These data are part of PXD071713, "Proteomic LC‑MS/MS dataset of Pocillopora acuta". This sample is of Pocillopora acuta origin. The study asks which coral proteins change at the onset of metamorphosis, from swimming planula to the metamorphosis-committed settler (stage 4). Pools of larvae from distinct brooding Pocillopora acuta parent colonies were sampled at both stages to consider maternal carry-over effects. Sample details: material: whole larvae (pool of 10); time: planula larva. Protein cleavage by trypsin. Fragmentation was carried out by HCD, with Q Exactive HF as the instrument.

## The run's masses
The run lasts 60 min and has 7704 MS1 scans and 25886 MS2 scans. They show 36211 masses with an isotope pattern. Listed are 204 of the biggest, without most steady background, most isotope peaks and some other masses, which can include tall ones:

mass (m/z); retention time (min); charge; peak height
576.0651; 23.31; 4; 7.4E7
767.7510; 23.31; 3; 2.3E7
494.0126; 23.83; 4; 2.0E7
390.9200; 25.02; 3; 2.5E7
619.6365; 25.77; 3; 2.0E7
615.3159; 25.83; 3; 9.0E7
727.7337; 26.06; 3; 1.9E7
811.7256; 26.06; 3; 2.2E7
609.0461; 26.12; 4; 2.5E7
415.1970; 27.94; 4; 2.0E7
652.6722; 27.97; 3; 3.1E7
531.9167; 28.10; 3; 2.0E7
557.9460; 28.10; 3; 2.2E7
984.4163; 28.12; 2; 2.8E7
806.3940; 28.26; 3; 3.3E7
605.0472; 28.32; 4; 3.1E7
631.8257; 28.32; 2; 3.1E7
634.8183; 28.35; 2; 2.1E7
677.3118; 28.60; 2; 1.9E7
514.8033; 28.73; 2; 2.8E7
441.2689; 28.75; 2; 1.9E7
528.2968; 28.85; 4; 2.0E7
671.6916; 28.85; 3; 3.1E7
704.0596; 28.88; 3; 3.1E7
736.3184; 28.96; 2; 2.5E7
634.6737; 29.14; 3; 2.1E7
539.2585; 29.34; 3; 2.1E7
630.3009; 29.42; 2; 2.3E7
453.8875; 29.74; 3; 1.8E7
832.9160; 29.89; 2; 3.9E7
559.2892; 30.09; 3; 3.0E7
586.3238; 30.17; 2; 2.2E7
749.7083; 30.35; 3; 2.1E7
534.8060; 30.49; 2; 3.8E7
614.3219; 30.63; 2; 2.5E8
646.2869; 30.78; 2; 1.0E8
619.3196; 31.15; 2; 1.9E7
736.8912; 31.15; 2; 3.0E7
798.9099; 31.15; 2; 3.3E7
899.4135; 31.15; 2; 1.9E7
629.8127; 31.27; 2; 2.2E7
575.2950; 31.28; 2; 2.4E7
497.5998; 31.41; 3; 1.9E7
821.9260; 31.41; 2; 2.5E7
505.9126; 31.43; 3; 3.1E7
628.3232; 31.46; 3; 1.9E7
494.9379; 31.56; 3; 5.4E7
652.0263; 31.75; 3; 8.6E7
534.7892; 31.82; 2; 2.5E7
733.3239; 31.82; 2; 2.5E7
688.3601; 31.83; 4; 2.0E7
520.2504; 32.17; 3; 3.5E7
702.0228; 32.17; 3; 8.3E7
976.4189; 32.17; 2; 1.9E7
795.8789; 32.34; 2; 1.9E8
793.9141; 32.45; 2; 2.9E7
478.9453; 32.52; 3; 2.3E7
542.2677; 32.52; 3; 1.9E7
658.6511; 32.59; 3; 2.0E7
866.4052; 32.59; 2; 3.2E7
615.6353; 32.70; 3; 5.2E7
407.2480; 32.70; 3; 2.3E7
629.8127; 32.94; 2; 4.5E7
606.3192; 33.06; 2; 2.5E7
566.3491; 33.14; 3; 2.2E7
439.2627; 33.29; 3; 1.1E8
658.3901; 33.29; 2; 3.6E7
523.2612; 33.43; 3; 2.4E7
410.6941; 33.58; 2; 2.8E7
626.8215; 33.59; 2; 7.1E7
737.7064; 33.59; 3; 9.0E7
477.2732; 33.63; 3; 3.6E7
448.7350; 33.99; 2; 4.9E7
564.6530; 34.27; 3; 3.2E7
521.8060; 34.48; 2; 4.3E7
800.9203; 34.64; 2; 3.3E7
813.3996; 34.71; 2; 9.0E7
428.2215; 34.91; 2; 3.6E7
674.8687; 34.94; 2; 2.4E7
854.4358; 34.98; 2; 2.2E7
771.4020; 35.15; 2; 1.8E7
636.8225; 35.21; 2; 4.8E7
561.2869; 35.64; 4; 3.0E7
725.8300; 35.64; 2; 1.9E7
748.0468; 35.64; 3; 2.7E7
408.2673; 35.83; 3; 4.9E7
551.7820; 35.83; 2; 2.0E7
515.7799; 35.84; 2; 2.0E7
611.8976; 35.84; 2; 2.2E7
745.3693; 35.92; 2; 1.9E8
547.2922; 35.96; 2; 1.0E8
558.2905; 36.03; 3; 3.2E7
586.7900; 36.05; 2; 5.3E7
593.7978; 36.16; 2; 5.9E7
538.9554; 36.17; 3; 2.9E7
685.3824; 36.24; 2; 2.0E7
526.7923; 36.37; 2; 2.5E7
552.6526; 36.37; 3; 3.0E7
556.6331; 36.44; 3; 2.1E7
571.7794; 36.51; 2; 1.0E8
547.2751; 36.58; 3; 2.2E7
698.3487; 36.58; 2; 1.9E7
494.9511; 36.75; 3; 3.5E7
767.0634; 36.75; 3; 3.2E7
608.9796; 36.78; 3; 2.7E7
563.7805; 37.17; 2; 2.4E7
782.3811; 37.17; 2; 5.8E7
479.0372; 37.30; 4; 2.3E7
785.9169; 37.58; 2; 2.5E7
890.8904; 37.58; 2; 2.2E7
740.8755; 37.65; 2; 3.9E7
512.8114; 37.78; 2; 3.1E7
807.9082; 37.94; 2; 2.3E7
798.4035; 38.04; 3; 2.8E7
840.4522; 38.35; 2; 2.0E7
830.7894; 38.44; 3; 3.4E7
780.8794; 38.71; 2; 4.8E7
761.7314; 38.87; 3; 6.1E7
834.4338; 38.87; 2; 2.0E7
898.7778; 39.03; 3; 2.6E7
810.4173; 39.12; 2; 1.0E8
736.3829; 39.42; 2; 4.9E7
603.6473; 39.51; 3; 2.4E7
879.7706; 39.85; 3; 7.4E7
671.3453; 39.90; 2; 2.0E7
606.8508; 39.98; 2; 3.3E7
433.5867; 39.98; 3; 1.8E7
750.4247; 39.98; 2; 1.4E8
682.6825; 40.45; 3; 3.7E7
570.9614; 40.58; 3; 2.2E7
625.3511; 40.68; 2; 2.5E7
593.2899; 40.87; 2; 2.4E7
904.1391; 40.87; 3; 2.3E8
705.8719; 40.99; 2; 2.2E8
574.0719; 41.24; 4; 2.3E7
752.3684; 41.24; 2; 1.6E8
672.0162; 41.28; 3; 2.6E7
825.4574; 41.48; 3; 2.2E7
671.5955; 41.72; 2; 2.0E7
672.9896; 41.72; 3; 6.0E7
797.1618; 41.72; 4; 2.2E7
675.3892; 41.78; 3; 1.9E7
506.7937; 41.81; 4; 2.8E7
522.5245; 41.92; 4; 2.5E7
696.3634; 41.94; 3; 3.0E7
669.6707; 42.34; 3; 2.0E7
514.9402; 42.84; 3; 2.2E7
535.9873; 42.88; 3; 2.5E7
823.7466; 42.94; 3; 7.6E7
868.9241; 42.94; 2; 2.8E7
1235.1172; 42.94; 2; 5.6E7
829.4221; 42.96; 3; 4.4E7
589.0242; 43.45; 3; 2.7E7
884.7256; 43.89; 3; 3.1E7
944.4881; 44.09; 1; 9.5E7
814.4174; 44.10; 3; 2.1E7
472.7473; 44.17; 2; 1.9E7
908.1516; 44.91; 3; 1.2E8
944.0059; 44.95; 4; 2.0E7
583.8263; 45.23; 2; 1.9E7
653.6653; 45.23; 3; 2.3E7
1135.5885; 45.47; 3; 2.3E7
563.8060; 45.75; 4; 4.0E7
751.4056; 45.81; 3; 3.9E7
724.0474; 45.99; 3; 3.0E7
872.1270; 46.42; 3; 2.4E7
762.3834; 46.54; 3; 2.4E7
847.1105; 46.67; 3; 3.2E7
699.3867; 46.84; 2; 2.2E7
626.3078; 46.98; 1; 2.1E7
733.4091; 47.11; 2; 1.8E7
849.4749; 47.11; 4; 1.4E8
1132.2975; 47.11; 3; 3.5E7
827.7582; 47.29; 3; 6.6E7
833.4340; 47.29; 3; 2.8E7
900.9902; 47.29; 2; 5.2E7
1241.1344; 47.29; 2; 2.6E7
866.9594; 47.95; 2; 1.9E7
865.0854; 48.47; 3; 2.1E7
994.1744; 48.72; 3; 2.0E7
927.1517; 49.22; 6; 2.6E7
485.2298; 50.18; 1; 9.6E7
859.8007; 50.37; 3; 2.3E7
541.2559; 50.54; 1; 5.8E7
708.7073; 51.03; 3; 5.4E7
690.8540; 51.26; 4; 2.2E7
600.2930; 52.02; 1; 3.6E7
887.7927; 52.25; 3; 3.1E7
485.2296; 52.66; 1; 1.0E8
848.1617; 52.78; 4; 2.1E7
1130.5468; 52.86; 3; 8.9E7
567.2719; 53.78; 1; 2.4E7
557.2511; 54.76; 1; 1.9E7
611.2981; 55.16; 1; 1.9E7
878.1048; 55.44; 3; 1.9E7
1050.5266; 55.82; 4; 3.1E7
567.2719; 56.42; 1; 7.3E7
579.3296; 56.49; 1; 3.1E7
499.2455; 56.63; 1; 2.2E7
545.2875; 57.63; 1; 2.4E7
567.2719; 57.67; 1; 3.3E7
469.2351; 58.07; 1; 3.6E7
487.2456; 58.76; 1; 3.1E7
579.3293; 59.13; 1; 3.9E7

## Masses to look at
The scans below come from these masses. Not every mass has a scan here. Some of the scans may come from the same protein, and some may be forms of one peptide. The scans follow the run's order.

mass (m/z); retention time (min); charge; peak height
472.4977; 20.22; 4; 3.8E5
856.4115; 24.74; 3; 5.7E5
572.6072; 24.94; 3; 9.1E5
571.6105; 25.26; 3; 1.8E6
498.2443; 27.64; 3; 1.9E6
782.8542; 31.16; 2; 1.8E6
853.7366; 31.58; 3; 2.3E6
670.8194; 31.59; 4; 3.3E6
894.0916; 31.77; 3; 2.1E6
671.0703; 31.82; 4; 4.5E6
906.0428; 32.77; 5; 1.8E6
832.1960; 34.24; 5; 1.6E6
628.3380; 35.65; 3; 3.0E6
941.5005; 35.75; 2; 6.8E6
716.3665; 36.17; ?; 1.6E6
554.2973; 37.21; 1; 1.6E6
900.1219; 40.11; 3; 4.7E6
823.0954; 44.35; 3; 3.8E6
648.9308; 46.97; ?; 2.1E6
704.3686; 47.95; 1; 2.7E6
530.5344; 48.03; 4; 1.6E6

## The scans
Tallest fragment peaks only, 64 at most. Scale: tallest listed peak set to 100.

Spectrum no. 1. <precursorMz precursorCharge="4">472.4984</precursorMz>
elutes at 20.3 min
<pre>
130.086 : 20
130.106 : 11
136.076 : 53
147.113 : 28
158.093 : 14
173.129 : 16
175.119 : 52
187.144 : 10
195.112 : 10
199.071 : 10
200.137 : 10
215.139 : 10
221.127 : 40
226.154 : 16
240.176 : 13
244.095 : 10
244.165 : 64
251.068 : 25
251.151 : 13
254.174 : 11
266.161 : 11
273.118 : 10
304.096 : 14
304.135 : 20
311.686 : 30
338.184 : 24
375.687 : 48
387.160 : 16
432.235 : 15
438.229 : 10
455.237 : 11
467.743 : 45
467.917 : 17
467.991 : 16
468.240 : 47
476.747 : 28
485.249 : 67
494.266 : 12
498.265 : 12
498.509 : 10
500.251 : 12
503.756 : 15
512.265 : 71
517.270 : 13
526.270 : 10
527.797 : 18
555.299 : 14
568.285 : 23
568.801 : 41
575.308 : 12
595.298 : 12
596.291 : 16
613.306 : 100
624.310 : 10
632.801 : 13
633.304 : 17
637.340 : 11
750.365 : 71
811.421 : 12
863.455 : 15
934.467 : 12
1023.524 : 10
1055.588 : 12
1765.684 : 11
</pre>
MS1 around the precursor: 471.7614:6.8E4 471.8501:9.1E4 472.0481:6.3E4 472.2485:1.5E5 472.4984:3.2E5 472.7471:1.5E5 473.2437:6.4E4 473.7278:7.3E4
Ions assigned: Y immonium (136.08); y1-NH3+ (158.09); y1+ (175.12); int LH (251.15); b4++ (254.17); b2+ (266.16); int SNA (273.12); b5++ (311.69); y2+ (338.18); y5++ (375.69); y6++ (432.24); y7++ (467.74); b12+++ (467.92); p-NH3++++ (467.99); b8-NH3++ (468.24); b8++ (476.75); y3+ (485.25); b9-NH3++ (503.76); b9++ (512.27); y9++ (568.29); b10++ (568.80); y4-H2O+ (595.30); y4-NH3+ (596.29); y4+ (613.31); y10++ (632.80); y10++ isotope (633.30); b11++ (637.34); y5+ (750.37); y6+ (863.46); b8-H2O+ (934.47); b9+ (1023.52)
Best match: HKKLDESNALHQFYR with an M+1 precursor
Posterior probability: 99%
Protein: Spectrin alpha chain (PMEA_00020439, A0AAU9XBG0, Pocillopora meandrina)

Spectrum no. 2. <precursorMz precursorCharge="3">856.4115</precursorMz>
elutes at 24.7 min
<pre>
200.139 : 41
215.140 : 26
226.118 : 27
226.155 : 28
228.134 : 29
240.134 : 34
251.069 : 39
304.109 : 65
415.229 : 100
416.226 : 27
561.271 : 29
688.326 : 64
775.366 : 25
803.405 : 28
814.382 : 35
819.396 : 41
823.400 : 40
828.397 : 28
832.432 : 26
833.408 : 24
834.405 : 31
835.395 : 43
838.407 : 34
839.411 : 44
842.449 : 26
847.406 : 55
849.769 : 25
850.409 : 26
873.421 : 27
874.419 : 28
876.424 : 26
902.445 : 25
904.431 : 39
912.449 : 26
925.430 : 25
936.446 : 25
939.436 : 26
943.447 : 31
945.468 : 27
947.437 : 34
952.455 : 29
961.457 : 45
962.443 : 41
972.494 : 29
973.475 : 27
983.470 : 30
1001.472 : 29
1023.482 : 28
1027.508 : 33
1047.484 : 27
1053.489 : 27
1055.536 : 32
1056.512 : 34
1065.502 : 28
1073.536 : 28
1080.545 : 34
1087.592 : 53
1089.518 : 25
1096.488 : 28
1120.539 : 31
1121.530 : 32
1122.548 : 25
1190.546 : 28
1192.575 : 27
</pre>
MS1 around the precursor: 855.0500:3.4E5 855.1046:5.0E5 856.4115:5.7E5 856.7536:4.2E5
Ions assigned: -
Best match: no confident match

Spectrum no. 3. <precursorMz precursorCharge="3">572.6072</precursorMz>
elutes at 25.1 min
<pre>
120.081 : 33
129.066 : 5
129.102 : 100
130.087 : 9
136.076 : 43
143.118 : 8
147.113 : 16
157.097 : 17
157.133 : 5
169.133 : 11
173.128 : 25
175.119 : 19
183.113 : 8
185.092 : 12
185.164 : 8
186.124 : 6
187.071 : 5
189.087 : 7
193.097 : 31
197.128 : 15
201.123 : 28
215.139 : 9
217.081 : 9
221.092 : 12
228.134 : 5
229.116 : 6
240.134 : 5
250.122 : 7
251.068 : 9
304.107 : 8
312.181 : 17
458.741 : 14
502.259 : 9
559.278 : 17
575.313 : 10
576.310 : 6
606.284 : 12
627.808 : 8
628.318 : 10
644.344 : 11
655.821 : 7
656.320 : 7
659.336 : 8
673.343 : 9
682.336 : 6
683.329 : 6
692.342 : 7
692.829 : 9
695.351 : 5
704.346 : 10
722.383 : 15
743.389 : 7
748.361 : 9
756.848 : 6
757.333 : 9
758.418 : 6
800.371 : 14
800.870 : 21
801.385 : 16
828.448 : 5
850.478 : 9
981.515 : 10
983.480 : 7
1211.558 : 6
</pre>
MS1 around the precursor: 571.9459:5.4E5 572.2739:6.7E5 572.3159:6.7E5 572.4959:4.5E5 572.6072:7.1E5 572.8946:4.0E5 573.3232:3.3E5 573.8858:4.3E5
Ions assigned: F immonium (120.08); a2+ (173.13); y1+ (175.12); b2-H2O+ (183.11); b2+ (201.12); y5+ (575.31); y11++ (627.81); y12-H2O++ (683.33); y6+ (722.38); y13++ (756.85); y14++ (800.37); y14++ isotope (800.87); y7+ (850.48); y8+ (981.52)
Best match: LSEESGEMKFTEVAR with an M+3 precursor
Posterior probability: 90%
Protein: Gelsolin-like domain-containing protein (PMEA_00025898, A0AAU9VVM2, Pocillopora meandrina)

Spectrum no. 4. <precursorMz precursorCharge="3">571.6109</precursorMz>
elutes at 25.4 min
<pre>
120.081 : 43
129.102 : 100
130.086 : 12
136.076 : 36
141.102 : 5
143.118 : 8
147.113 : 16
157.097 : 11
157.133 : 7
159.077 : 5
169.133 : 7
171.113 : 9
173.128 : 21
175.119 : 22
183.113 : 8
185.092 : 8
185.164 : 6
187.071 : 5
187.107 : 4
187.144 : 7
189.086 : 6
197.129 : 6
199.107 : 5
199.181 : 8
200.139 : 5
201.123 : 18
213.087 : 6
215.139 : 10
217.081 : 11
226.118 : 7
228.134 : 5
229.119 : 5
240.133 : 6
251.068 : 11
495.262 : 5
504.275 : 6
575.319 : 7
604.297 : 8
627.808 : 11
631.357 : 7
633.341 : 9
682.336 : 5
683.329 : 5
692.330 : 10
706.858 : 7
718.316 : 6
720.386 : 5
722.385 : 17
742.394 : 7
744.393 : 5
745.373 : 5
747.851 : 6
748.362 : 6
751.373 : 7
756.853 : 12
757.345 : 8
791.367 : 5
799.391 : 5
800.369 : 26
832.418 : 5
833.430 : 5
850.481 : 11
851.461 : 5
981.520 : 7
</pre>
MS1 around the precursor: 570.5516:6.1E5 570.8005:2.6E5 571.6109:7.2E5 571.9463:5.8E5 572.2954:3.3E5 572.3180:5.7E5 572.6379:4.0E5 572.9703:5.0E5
Ions assigned: F immonium (120.08); a2+ (173.13); y1+ (175.12); b2-H2O+ (183.11); b2+ (201.12); y5+ (575.32); y11++ (627.81); y12-H2O++ (683.33); y12++ (692.33); y6+ (722.39); y13-H2O++ (747.85); y13++ (756.85); y14-H2O++ (791.37); y14++ (800.37); y7+ (850.48); y8+ (981.52)
Best match: LSEESGEMKFTEVAR
Posterior probability: 99%
Protein: Gelsolin-like domain-containing protein (PMEA_00025898, A0AAU9VVM2, Pocillopora meandrina)

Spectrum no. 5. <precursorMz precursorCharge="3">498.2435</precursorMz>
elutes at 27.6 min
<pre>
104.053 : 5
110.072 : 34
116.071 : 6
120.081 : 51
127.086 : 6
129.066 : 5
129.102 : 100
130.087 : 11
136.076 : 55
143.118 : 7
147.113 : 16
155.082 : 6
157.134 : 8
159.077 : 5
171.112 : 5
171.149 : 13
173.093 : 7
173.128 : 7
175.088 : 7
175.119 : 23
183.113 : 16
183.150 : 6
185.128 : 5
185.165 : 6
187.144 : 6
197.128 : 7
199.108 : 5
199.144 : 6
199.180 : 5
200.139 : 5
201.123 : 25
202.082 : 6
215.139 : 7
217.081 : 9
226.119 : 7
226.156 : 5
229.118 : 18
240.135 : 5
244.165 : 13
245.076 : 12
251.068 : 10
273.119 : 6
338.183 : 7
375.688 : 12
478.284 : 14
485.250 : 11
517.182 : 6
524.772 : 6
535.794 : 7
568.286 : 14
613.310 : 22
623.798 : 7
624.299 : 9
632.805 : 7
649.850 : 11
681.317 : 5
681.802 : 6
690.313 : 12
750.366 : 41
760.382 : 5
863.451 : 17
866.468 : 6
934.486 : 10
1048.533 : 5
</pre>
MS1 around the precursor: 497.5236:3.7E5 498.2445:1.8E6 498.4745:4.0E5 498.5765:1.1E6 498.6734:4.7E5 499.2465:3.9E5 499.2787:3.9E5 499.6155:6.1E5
Ions assigned: H immonium (110.07); F immonium (120.08); Y immonium (136.08); int AL-CO (157.13); y1+ (175.12); int AL (185.13); a2+ (201.12); int SN (202.08); int ES (217.08); b2+ (229.12); int DE (245.08); int SNA (273.12); y2+ (338.18); y5++ (375.69); y3+ (485.25); y8++ (524.77); y9++ (568.29); y4+ (613.31); y10-H2O++ (623.80); y10-NH3++ (624.30); y10++ (632.81); y11-H2O++ (681.32); y11-NH3++ (681.80); y11++ (690.31); y5+ (750.37); y6+ (863.45); y7+ (934.49); y8+ (1048.53)
Best match: LDESNALHQFYR
Posterior probability: 99%
Protein: Spectrin alpha chain (PMEA_00020439, A0AAU9XBG0, Pocillopora meandrina)

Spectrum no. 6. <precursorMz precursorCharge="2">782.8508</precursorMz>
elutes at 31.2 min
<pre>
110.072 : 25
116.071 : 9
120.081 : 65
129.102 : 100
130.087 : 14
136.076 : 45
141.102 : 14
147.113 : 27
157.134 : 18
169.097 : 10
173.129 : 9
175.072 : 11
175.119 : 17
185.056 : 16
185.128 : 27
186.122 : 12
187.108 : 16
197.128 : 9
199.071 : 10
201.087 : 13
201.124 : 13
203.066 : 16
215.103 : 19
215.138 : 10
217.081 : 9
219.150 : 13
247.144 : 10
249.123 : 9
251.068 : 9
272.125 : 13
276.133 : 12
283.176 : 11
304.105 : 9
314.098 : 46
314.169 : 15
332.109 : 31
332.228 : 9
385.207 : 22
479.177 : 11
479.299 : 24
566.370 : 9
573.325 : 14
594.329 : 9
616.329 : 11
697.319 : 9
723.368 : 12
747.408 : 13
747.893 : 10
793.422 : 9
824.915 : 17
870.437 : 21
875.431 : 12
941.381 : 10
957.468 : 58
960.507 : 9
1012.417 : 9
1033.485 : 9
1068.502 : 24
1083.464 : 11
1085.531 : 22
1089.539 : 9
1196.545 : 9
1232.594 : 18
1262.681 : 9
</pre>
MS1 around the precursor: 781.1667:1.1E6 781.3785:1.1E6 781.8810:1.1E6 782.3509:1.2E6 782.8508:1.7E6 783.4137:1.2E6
Ions assigned: F immonium (120.08); y1-H2O+ (129.10); y1-NH3+ (130.09); y1+ (147.11); a2+ (175.07); b2-H2O+ (185.06); b2+ (203.07); b3-H2O+ (314.10); b3+ (332.11); y3+ (332.23); b4+ (479.18); y4+ (479.30); y5+ (594.33); y6+ (723.37); y7+ (870.44); y8+ (957.47); y9-NH3+ (1068.50); y9+ (1085.53); y10+ (1232.59)
Best match: DSEFQSFEDFGKK with an M+1 precursor
Posterior probability: 99%
Protein: Spectrin alpha chain (PMEA_00020439, A0AAU9XBG0, Pocillopora meandrina)

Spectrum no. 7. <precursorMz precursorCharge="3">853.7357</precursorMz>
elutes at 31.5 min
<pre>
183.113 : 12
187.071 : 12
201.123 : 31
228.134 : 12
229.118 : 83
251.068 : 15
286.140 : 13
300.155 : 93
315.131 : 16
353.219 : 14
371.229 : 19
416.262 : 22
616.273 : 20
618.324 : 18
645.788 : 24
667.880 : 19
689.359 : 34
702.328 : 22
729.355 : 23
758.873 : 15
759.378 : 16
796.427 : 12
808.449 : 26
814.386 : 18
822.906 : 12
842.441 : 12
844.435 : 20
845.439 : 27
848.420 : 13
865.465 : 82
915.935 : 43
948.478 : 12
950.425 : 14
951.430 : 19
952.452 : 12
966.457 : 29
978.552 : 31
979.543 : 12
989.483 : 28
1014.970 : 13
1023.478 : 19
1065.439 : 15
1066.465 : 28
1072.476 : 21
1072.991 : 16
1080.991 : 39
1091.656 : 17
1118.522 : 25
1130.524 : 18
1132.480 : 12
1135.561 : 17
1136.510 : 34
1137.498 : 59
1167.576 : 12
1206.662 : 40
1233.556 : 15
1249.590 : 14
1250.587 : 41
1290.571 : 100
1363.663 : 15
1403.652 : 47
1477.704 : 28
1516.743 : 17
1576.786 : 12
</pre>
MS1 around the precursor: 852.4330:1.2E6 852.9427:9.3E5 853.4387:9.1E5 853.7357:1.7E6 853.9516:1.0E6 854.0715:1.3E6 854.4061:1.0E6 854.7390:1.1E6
Ions assigned: a2+ (201.12); b2+ (229.12); int DAV (286.14); b3+ (300.16); int GEQ (315.13); y3+ (416.26); y5+ (618.32); y11++ (645.79); y6+ (689.36); y12++ (702.33); y13++ (758.87); y13++ isotope (759.38); y14-NH3++ (814.39); y14++ (822.91); y16++ (915.94); y17++ (966.46); y8+ (989.48); b19++ (1014.97); y18++ (1023.48); b20++ (1072.48); y19++ (1080.99); y9+ (1118.52); y20++ (1130.52); b21++ (1136.51); y10+ (1233.56); y11+ (1290.57); y12+ (1403.65); y13+ (1516.74)
Best match: LDAVDNTGEQLIGDEHYASDQIR
Posterior probability: 99%
Protein: Spectrin alpha chain (PMEA_00020439, A0AAU9XBG0, Pocillopora meandrina)
Probable second peptide in the scan: DAWKDLIGPHASLQR (2+, m/z 853.95): b2+ (187.07); b5+ (616.27); b6+ (729.36); b7+ (842.44); y8+ (865.47); y9+ (978.55); y11+ (1206.66)

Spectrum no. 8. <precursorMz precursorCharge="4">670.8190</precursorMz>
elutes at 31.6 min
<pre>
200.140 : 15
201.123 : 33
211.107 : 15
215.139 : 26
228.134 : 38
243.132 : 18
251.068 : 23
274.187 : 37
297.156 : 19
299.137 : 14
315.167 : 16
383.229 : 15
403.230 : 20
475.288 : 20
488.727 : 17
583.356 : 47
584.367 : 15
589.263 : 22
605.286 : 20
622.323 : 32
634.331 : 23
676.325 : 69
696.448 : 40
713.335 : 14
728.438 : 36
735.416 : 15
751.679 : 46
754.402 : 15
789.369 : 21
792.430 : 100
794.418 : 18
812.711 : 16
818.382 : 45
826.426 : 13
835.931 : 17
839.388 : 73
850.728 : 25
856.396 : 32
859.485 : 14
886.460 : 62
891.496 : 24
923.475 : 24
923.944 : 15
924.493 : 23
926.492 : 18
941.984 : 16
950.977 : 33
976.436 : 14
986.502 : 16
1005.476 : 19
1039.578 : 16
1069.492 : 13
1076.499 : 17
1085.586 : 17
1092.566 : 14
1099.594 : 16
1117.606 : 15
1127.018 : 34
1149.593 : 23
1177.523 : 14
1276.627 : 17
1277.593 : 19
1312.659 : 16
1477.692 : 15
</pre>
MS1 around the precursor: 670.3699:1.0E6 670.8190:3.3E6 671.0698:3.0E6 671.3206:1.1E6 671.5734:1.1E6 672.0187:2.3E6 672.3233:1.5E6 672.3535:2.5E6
Ions assigned: a2+ (200.14); b2-NH3+ (211.11); b2+ (228.13); y2+ (274.19); b3-H2O+ (297.16); b3+ (315.17); y3+ (403.23); y8++ (488.73); y10++ (589.26); y5+ (605.29); y6+ (676.33); y18+++ (713.34); y19+++ (751.68); y20+++ (789.37); y21+++ (818.38); y7+ (839.39); y22+++ (856.40); y18++ (1069.49); y19++ (1127.02); y10+ (1177.52)
Best match: INSIDEYANRLVDSNHYASDEVR
Posterior probability: 99%
Protein: Spectrin alpha chain (PMEA_00020439, A0AAU9XBG0, Pocillopora meandrina)

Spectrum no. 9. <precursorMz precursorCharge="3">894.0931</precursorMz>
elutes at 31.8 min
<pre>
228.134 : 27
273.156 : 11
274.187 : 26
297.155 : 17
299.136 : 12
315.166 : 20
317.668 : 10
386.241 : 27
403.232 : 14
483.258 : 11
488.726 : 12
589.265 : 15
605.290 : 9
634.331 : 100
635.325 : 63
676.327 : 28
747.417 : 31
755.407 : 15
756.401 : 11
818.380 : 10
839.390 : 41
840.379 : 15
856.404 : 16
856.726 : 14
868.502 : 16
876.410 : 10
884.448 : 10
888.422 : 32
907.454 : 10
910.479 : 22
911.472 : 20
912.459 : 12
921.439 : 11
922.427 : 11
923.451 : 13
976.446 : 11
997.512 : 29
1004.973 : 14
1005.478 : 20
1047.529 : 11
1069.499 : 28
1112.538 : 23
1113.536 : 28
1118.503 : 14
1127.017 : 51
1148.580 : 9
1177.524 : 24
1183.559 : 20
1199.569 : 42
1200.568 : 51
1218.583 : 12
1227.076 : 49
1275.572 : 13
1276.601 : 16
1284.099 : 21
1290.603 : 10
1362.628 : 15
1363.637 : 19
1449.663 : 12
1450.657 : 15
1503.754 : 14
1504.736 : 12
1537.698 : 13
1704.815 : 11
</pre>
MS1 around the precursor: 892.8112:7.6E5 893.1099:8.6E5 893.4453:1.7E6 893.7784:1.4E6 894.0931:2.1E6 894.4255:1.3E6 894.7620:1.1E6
The same neutral mass as scan 8, at another charge and at about the same time. Shared peaks include scan 8's y6+, y7+, y8++, y10+, y10++, y18++, y19++ and y21+++.
Ions assigned: b2+ (228.13); y2+ (274.19); b3-H2O+ (297.16); b3+ (315.17); y3+ (403.23); y8++ (488.73); y10++ (589.27); y5+ (605.29); y6+ (676.33); y21+++ (818.38); y7+ (839.39); p-NH3+++ (888.42); b16++ (921.44); y16++ (923.45); y8+ (976.45); y17++ (1004.97); y17++ isotope (1005.48); y18++ (1069.50); y19-NH3++ (1118.50); y19++ (1127.02); y10+ (1177.52); y20++ (1183.56); y21++ (1227.08); y22-NH3++ (1275.57); y22++ (1284.10); b13+ (1503.75); b15+ (1704.82)
Best match: INSIDEYANRLVDSNHYASDEVR
Posterior probability: 99%
Protein: Spectrin alpha chain (PMEA_00020439, A0AAU9XBG0, Pocillopora meandrina)

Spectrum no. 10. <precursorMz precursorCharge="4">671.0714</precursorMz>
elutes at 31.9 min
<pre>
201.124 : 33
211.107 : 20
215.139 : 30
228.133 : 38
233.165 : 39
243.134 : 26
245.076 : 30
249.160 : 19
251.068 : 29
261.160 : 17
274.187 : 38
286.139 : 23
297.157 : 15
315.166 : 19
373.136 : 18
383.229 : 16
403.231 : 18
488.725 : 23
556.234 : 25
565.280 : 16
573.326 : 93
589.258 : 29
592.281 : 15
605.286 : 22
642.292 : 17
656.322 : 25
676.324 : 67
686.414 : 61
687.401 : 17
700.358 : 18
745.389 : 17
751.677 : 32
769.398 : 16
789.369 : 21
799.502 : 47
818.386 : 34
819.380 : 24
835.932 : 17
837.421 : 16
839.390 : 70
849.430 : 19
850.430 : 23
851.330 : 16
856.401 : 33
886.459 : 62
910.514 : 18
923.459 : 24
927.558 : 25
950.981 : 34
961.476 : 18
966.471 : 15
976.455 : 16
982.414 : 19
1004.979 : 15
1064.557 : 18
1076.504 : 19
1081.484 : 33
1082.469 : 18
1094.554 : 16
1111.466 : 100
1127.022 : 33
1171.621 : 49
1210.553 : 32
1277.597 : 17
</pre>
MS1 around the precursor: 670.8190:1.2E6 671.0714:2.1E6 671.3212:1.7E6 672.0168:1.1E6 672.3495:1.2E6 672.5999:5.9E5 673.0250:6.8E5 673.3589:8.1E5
Ions assigned: b2-NH3+ (211.11); b2+ (228.13); y2+ (274.19); b3-H2O+ (297.16); b3+ (315.17); y3+ (403.23); y8++ (488.73); y10++ (589.26); y15+++ (592.28); y5+ (605.29); y6+ (676.32); y19+++ (751.68); y20+++ (789.37); y21+++ (818.39); y7+ (839.39); y22+++ (856.40); y16++ (923.46); y8+ (976.46); y17++ (1004.98); y19++ (1127.02)
Best match: INSIDEYANRLVDSNHYASDEVR with an M+1 precursor
Posterior probability: 99%
Protein: Spectrin alpha chain (PMEA_00020439, A0AAU9XBG0, Pocillopora meandrina)

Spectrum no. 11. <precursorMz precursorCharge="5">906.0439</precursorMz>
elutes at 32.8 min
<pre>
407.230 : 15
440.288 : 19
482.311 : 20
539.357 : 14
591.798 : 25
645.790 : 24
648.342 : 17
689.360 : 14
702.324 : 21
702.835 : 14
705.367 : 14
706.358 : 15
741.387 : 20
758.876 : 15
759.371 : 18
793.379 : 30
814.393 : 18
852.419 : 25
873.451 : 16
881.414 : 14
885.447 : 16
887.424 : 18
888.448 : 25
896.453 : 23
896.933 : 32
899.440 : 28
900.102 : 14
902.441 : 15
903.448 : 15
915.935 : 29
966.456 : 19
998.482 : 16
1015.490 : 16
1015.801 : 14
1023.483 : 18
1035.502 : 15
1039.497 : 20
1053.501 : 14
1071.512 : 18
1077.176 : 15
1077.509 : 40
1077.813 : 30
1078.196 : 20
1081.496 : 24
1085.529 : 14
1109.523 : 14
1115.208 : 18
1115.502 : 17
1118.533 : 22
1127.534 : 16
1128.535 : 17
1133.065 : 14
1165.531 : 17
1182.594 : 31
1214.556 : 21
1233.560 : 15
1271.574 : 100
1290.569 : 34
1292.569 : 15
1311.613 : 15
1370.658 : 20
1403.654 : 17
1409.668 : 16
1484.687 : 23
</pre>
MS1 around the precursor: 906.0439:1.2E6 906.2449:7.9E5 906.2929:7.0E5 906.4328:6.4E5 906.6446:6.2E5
Ions assigned: b10++ (591.80); y11++ (645.79); b11++ (648.34); y6+ (689.36); y12++ (702.32); b12++ (705.37); y13++ (758.88); y13++ isotope (759.37); y14-NH3++ (814.39); y7+ (852.42); y15++ (887.42); b16-H2O++ (896.45); b16-NH3++ (896.93); y16++ (915.94); y17++ (966.46); y27+++ (1015.49); y18++ (1023.48); y29+++ (1077.18); y29+++ isotope (1077.51); y9+ (1118.53); b20++ (1133.07); b10+ (1182.59); y22-H2O++ (1214.56); y10+ (1233.56); y23-NH3++ (1271.57); y11+ (1290.57); y12+ (1403.65)
Best match: IQKHQAFEAELNANQSRLDAVDNTGEQLIGDEHYASDQIR with an M+2 precursor
Posterior probability: 80%
Protein: Spectrin alpha chain (PMEA_00020439, A0AAU9XBG0, Pocillopora meandrina), if the peptide is right

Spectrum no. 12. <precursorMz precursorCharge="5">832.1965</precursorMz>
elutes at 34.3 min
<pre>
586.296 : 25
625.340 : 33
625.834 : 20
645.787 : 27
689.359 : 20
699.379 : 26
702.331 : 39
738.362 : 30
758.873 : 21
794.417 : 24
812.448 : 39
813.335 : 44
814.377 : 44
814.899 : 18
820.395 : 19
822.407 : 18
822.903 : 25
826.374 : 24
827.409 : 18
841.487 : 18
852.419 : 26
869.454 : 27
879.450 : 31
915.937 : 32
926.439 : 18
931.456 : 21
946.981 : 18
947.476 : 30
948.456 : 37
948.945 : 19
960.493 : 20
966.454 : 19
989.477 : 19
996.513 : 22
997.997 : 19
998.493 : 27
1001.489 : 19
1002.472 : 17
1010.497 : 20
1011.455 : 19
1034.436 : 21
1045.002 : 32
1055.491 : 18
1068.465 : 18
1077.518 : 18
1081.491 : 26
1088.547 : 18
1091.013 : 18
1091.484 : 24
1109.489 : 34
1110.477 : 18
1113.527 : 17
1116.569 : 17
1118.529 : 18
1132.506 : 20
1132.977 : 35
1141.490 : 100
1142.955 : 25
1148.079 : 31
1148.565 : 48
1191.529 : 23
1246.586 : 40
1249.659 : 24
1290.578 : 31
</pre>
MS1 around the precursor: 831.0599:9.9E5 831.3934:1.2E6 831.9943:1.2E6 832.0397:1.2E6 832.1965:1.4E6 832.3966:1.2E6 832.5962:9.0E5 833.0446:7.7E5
Ions assigned: y11++ (645.79); y6+ (689.36); y12++ (702.33); y13++ (758.87); y14-NH3++ (814.38); y14++ (822.90); y7+ (852.42); y16++ (915.94); b8+ (926.44); b17++ (948.46); y17++ (966.45); y8+ (989.48); b18++ (998.00); b18++ isotope (998.49); b19++ (1055.49); y9+ (1118.53); y11+ (1290.58)
Best match: HQAFEAELNANQSRLDAVDNTGEQLIGDEHYASDQIR with an M+2 precursor
Posterior probability: 70%
Runners-up: HQAFEAELNANQSRLDAVDN(+0.98)TGEQLIGDEHYASDQIR with an M+1 precursor (15%)
The extra dalton could be deamidation or an isotope peak.
Protein: Spectrin alpha chain (PMEA_00020439, A0AAU9XBG0, Pocillopora meandrina)

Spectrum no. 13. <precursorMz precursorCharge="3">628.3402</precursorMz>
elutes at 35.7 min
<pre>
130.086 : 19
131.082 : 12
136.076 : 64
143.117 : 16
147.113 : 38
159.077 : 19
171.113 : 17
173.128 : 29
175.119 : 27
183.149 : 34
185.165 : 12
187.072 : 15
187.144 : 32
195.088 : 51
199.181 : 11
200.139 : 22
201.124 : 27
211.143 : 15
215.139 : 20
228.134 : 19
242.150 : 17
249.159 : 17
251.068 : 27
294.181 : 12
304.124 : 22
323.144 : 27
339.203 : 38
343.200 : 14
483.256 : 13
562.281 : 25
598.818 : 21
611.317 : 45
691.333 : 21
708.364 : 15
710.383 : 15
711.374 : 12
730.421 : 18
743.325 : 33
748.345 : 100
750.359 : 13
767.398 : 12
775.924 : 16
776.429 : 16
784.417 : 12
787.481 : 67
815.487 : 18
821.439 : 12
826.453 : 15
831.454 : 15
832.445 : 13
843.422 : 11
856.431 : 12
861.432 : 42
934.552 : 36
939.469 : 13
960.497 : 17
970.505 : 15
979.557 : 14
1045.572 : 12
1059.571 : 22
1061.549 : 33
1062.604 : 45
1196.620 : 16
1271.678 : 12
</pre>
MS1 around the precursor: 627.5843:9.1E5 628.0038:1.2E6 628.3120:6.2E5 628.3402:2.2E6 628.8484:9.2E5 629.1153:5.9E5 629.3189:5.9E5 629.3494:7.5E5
Ions assigned: y1-NH3+ (130.09); a2+ (131.08); y1+ (147.11); b2+ (159.08); int PLQ (339.20); b5+ (483.26); y5+ (562.28); b6+ (611.32); y6+ (691.33); b7+ (708.36); y7+ (748.35); y8-H2O+ (843.42); y8+ (861.43); y9+ (960.50); y10+ (1061.55); y12+ (1271.68)
Best match: SANPLQPITVIGEGQETK with an M+1 precursor
Posterior probability: 99%
Protein: Gelsolin-like domain-containing protein (PMEA_00025898, A0AAU9VVM2, Pocillopora meandrina)

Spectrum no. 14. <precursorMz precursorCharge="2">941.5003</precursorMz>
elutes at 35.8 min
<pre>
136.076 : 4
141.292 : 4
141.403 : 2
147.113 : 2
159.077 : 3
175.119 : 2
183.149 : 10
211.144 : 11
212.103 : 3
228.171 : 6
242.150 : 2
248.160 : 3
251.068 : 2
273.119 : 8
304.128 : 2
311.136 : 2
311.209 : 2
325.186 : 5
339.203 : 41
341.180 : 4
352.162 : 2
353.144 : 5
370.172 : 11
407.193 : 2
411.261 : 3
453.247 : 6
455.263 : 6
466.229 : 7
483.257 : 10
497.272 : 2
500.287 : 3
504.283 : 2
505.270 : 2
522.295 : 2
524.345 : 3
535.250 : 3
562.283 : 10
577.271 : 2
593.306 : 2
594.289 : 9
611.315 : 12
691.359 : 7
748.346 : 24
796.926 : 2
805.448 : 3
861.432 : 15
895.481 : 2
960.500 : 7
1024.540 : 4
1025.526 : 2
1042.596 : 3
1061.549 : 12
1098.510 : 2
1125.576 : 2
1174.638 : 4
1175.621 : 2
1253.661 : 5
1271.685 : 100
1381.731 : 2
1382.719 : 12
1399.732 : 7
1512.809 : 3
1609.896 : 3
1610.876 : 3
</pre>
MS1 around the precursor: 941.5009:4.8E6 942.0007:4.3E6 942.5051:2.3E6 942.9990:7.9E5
Ions assigned: y1+ (147.11); b2+ (159.08); int PL-CO (183.15); int PL (211.14); int NP (212.10); int LQ (242.15); y2+ (248.16); b3+ (273.12); int NPL (325.19); int PLQ (339.20); b4-H2O+ (352.16); b4-NH3+ (353.14); b4+ (370.17); int PITV (411.26); int NPLQ (453.25); a5+ (455.26); b5-NH3+ (466.23); b5+ (483.26); int PITVI (524.35); y5+ (562.28); b6-H2O+ (593.31); b6-NH3+ (594.29); b6+ (611.32); y7+ (748.35); y15-NH3++ (796.93); y15++ (805.45); y8+ (861.43); y9+ (960.50); y10+ (1061.55); y11+ (1174.64); y12+ (1271.69); y13-H2O+ (1381.73); y13-NH3+ (1382.72); y13+ (1399.73); y15+ (1609.90)
Best match: SANPLQPITVIGEGQETK
Posterior probability: 99%
Protein: Gelsolin-like domain-containing protein (PMEA_00025898, A0AAU9VVM2, Pocillopora meandrina)

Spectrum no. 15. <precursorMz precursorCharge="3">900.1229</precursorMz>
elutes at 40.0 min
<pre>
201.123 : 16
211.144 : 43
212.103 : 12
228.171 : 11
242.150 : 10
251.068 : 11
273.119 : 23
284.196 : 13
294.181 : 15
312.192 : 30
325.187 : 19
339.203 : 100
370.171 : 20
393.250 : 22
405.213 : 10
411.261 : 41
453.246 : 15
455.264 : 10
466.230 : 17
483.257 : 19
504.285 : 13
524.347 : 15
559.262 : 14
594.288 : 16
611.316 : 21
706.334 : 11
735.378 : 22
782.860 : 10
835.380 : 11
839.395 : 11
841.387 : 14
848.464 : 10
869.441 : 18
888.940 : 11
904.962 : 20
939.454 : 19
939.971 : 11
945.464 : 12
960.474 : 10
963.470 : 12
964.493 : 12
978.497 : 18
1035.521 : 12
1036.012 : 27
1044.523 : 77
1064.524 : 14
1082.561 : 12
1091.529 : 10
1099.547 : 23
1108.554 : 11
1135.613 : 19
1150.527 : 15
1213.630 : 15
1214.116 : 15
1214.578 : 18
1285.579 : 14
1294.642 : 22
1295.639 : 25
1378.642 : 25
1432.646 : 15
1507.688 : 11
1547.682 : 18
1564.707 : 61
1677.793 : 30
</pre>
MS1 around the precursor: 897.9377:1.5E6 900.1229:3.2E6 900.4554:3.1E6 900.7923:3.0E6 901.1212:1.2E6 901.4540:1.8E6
Against scan 14, the neutral mass is about 816.36 Da heavier. The peaks in common include that scan's b3+, b4+, b5+ and b6+. Shifted by that mass: that scan's y1+ to 963.47 (y8+ here), y2+ to 1064.52 (y9+ here), y5+ to 1378.64 (y12+ here), y7+ to 1564.71 (y14+ here), y8+ to 1677.79 (y15+ here).
Ions assigned: int TV (201.12); int PL (211.14); int NP (212.10); int LQ (242.15); b3+ (273.12); int PIT-H2O (294.18); int PIT (312.19); int NPL (325.19); int PLQ (339.20); b4+ (370.17); int KEF (405.21); int PITV (411.26); int NPLQ (453.25); a5+ (455.26); b5-NH3+ (466.23); b5+ (483.26); int PITVI (524.35); y5+ (559.26); b6-NH3+ (594.29); b6+ (611.32); y6+ (706.33); y14++ (782.86); y7+ (835.38); y15++ (839.40); y16++ (888.94); y17++ (939.45); y8-H2O+ (945.46); y8+ (963.47); y19-H2O++ (1035.52); y19-NH3++ (1036.01); y19++ (1044.52); y9+ (1064.52); y20-H2O++ (1099.55); y20++ (1108.55); y22++ (1213.63); y12+ (1378.64); y13+ (1507.69); y14-NH3+ (1547.68); y14+ (1564.71); y15+ (1677.79)
Best match: SANPLQPITVIGEGQETKEFHAAFN
Posterior probability: 99%
Protein: Gelsolin-like domain-containing protein (PMEA_00025898, A0AAU9VVM2, Pocillopora meandrina)

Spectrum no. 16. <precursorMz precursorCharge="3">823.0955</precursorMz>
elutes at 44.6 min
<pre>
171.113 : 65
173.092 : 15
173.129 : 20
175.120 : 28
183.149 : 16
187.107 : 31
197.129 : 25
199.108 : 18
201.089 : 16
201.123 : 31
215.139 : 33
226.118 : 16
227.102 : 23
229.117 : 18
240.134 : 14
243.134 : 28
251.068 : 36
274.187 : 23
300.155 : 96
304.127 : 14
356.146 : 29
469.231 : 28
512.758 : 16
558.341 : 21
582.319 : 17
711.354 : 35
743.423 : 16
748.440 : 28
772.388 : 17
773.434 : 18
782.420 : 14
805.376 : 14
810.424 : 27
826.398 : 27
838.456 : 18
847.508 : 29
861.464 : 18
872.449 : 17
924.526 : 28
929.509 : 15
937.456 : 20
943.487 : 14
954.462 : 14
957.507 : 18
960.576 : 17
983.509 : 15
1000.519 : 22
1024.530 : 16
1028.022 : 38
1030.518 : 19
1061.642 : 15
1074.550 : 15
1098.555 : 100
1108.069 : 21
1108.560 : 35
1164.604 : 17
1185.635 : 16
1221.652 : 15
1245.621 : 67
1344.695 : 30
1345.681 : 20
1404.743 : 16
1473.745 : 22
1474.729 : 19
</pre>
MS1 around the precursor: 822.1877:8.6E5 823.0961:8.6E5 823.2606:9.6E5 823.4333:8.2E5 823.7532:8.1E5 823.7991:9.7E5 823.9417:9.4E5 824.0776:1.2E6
Ions assigned: b2+ (171.11); y1+ (175.12); b3+ (300.16); int PEE (356.15); int EIPE (469.23); y5+ (558.34); int PEELLE (711.35); y7+ (743.42); y8+ (872.45); y18++ (1028.02); y10+ (1098.56); y11+ (1245.62); y12+ (1344.70); y13+ (1473.75)
Best match: VAEIPEELLEVFPEEGQPGTKR
Posterior probability: 99%
Protein: Gelsolin-like domain-containing protein (PMEA_00025898, A0AAU9VVM2, Pocillopora meandrina)

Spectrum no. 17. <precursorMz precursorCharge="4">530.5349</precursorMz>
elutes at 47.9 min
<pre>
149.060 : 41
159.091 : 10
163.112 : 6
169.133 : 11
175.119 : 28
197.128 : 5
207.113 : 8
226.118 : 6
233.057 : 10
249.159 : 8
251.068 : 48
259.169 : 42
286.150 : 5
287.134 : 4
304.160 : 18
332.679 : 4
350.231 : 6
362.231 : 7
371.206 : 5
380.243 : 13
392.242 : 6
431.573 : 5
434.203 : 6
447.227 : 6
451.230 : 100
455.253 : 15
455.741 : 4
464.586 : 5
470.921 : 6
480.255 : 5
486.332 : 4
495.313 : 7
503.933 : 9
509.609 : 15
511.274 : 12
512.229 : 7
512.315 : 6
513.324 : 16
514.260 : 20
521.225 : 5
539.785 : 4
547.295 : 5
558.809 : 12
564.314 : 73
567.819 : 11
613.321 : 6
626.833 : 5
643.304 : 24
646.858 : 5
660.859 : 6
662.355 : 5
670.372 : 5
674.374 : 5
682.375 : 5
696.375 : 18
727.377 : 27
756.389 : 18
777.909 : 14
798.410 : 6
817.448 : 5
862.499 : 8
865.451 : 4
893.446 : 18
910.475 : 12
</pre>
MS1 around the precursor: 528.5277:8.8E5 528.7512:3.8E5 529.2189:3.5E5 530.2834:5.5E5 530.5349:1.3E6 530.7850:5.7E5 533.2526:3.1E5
Ions assigned: W immonium (159.09); y1+ (175.12); y3++ (226.12); b2+ (286.15); y2-NH3+ (287.13); y2+ (304.16); int LWA (371.21); y3-NH3+ (434.20); b7++ (447.23); y3+ (451.23); b11+++ (464.59); b8++ (511.27); b4+ (514.26); b9-H2O++ (558.81); y4+ (564.31); b9++ (567.82); b5+ (643.30); b10++ (660.86); b11++ (696.38); y5+ (727.38); b6+ (756.39); b12++ (777.91); y6+ (798.41); a7+ (865.45); b7+ (893.45)
Best match: ERLDELHKLWAYLFER with an M+1 precursor
Posterior probability: 99%
Protein: Spectrin alpha chain (PMEA_00020439, A0AAU9XBG0, Pocillopora meandrina)

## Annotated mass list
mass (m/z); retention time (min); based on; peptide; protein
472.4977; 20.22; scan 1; HKKLDESNALHQFYR with an M+1 precursor; Spectrin alpha chain (A0AAU9XBG0)
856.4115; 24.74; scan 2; no label; -
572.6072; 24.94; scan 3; LSEESGEMKFTEVAR with an M+3 precursor; Gelsolin-like domain-containing protein (A0AAU9VVM2)
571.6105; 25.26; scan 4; LSEESGEMKFTEVAR; Gelsolin-like domain-containing protein (A0AAU9VVM2)
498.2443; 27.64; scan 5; LDESNALHQFYR; Spectrin alpha chain (A0AAU9XBG0)
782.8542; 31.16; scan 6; DSEFQSFEDFGKK with an M+1 precursor; Spectrin alpha chain (A0AAU9XBG0)
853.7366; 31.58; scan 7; LDAVDNTGEQLIGDEHYASDQIR; Spectrin alpha chain (A0AAU9XBG0)
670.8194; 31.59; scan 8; INSIDEYANRLVDSNHYASDEVR; Spectrin alpha chain (A0AAU9XBG0)
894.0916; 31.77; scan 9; INSIDEYANRLVDSNHYASDEVR; Spectrin alpha chain (A0AAU9XBG0)
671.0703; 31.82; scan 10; INSIDEYANRLVDSNHYASDEVR with an M+1 precursor; Spectrin alpha chain (A0AAU9XBG0)
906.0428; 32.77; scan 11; IQKHQAFEAELNANQSRLDAVDNTGEQLIGDEHYASDQIR with an M+2 precursor (uncertain); Spectrin alpha chain (A0AAU9XBG0), if the peptide is right
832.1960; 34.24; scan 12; HQAFEAELNANQSRLDAVDNTGEQLIGDEHYASDQIR with an M+2 precursor (uncertain); Spectrin alpha chain (A0AAU9XBG0)
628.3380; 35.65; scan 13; SANPLQPITVIGEGQETK with an M+1 precursor; Gelsolin-like domain-containing protein (A0AAU9VVM2)
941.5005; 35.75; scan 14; SANPLQPITVIGEGQETK; Gelsolin-like domain-containing protein (A0AAU9VVM2)
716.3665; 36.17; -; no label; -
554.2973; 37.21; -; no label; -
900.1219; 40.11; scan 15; SANPLQPITVIGEGQETKEFHAAFN; Gelsolin-like domain-containing protein (A0AAU9VVM2)
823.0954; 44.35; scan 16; VAEIPEELLEVFPEEGQPGTKR; Gelsolin-like domain-containing protein (A0AAU9VVM2)
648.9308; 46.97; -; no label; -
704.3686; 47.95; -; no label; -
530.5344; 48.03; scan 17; ERLDELHKLWAYLFER with an M+1 precursor; Spectrin alpha chain (A0AAU9XBG0)

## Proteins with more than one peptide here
- Scans 1, 5, 6, 7, 8, 9, 10, 12 and 17: 7 peptides of Spectrin alpha chain (PMEA_00020439, A0AAU9XBG0, Pocillopora meandrina). These scans cover residues 526-548, 617-669, 1339-1351 and 1704-1718 of its 2415 residues. Scan 11 may belong here too.
- Scans 3, 4, 13, 14, 15 and 16: 4 peptides of Gelsolin-like domain-containing protein (PMEA_00025898, A0AAU9VVM2, Pocillopora meandrina). These scans cover residues 245-266, 289-303 and 352-376 of its 376 residues.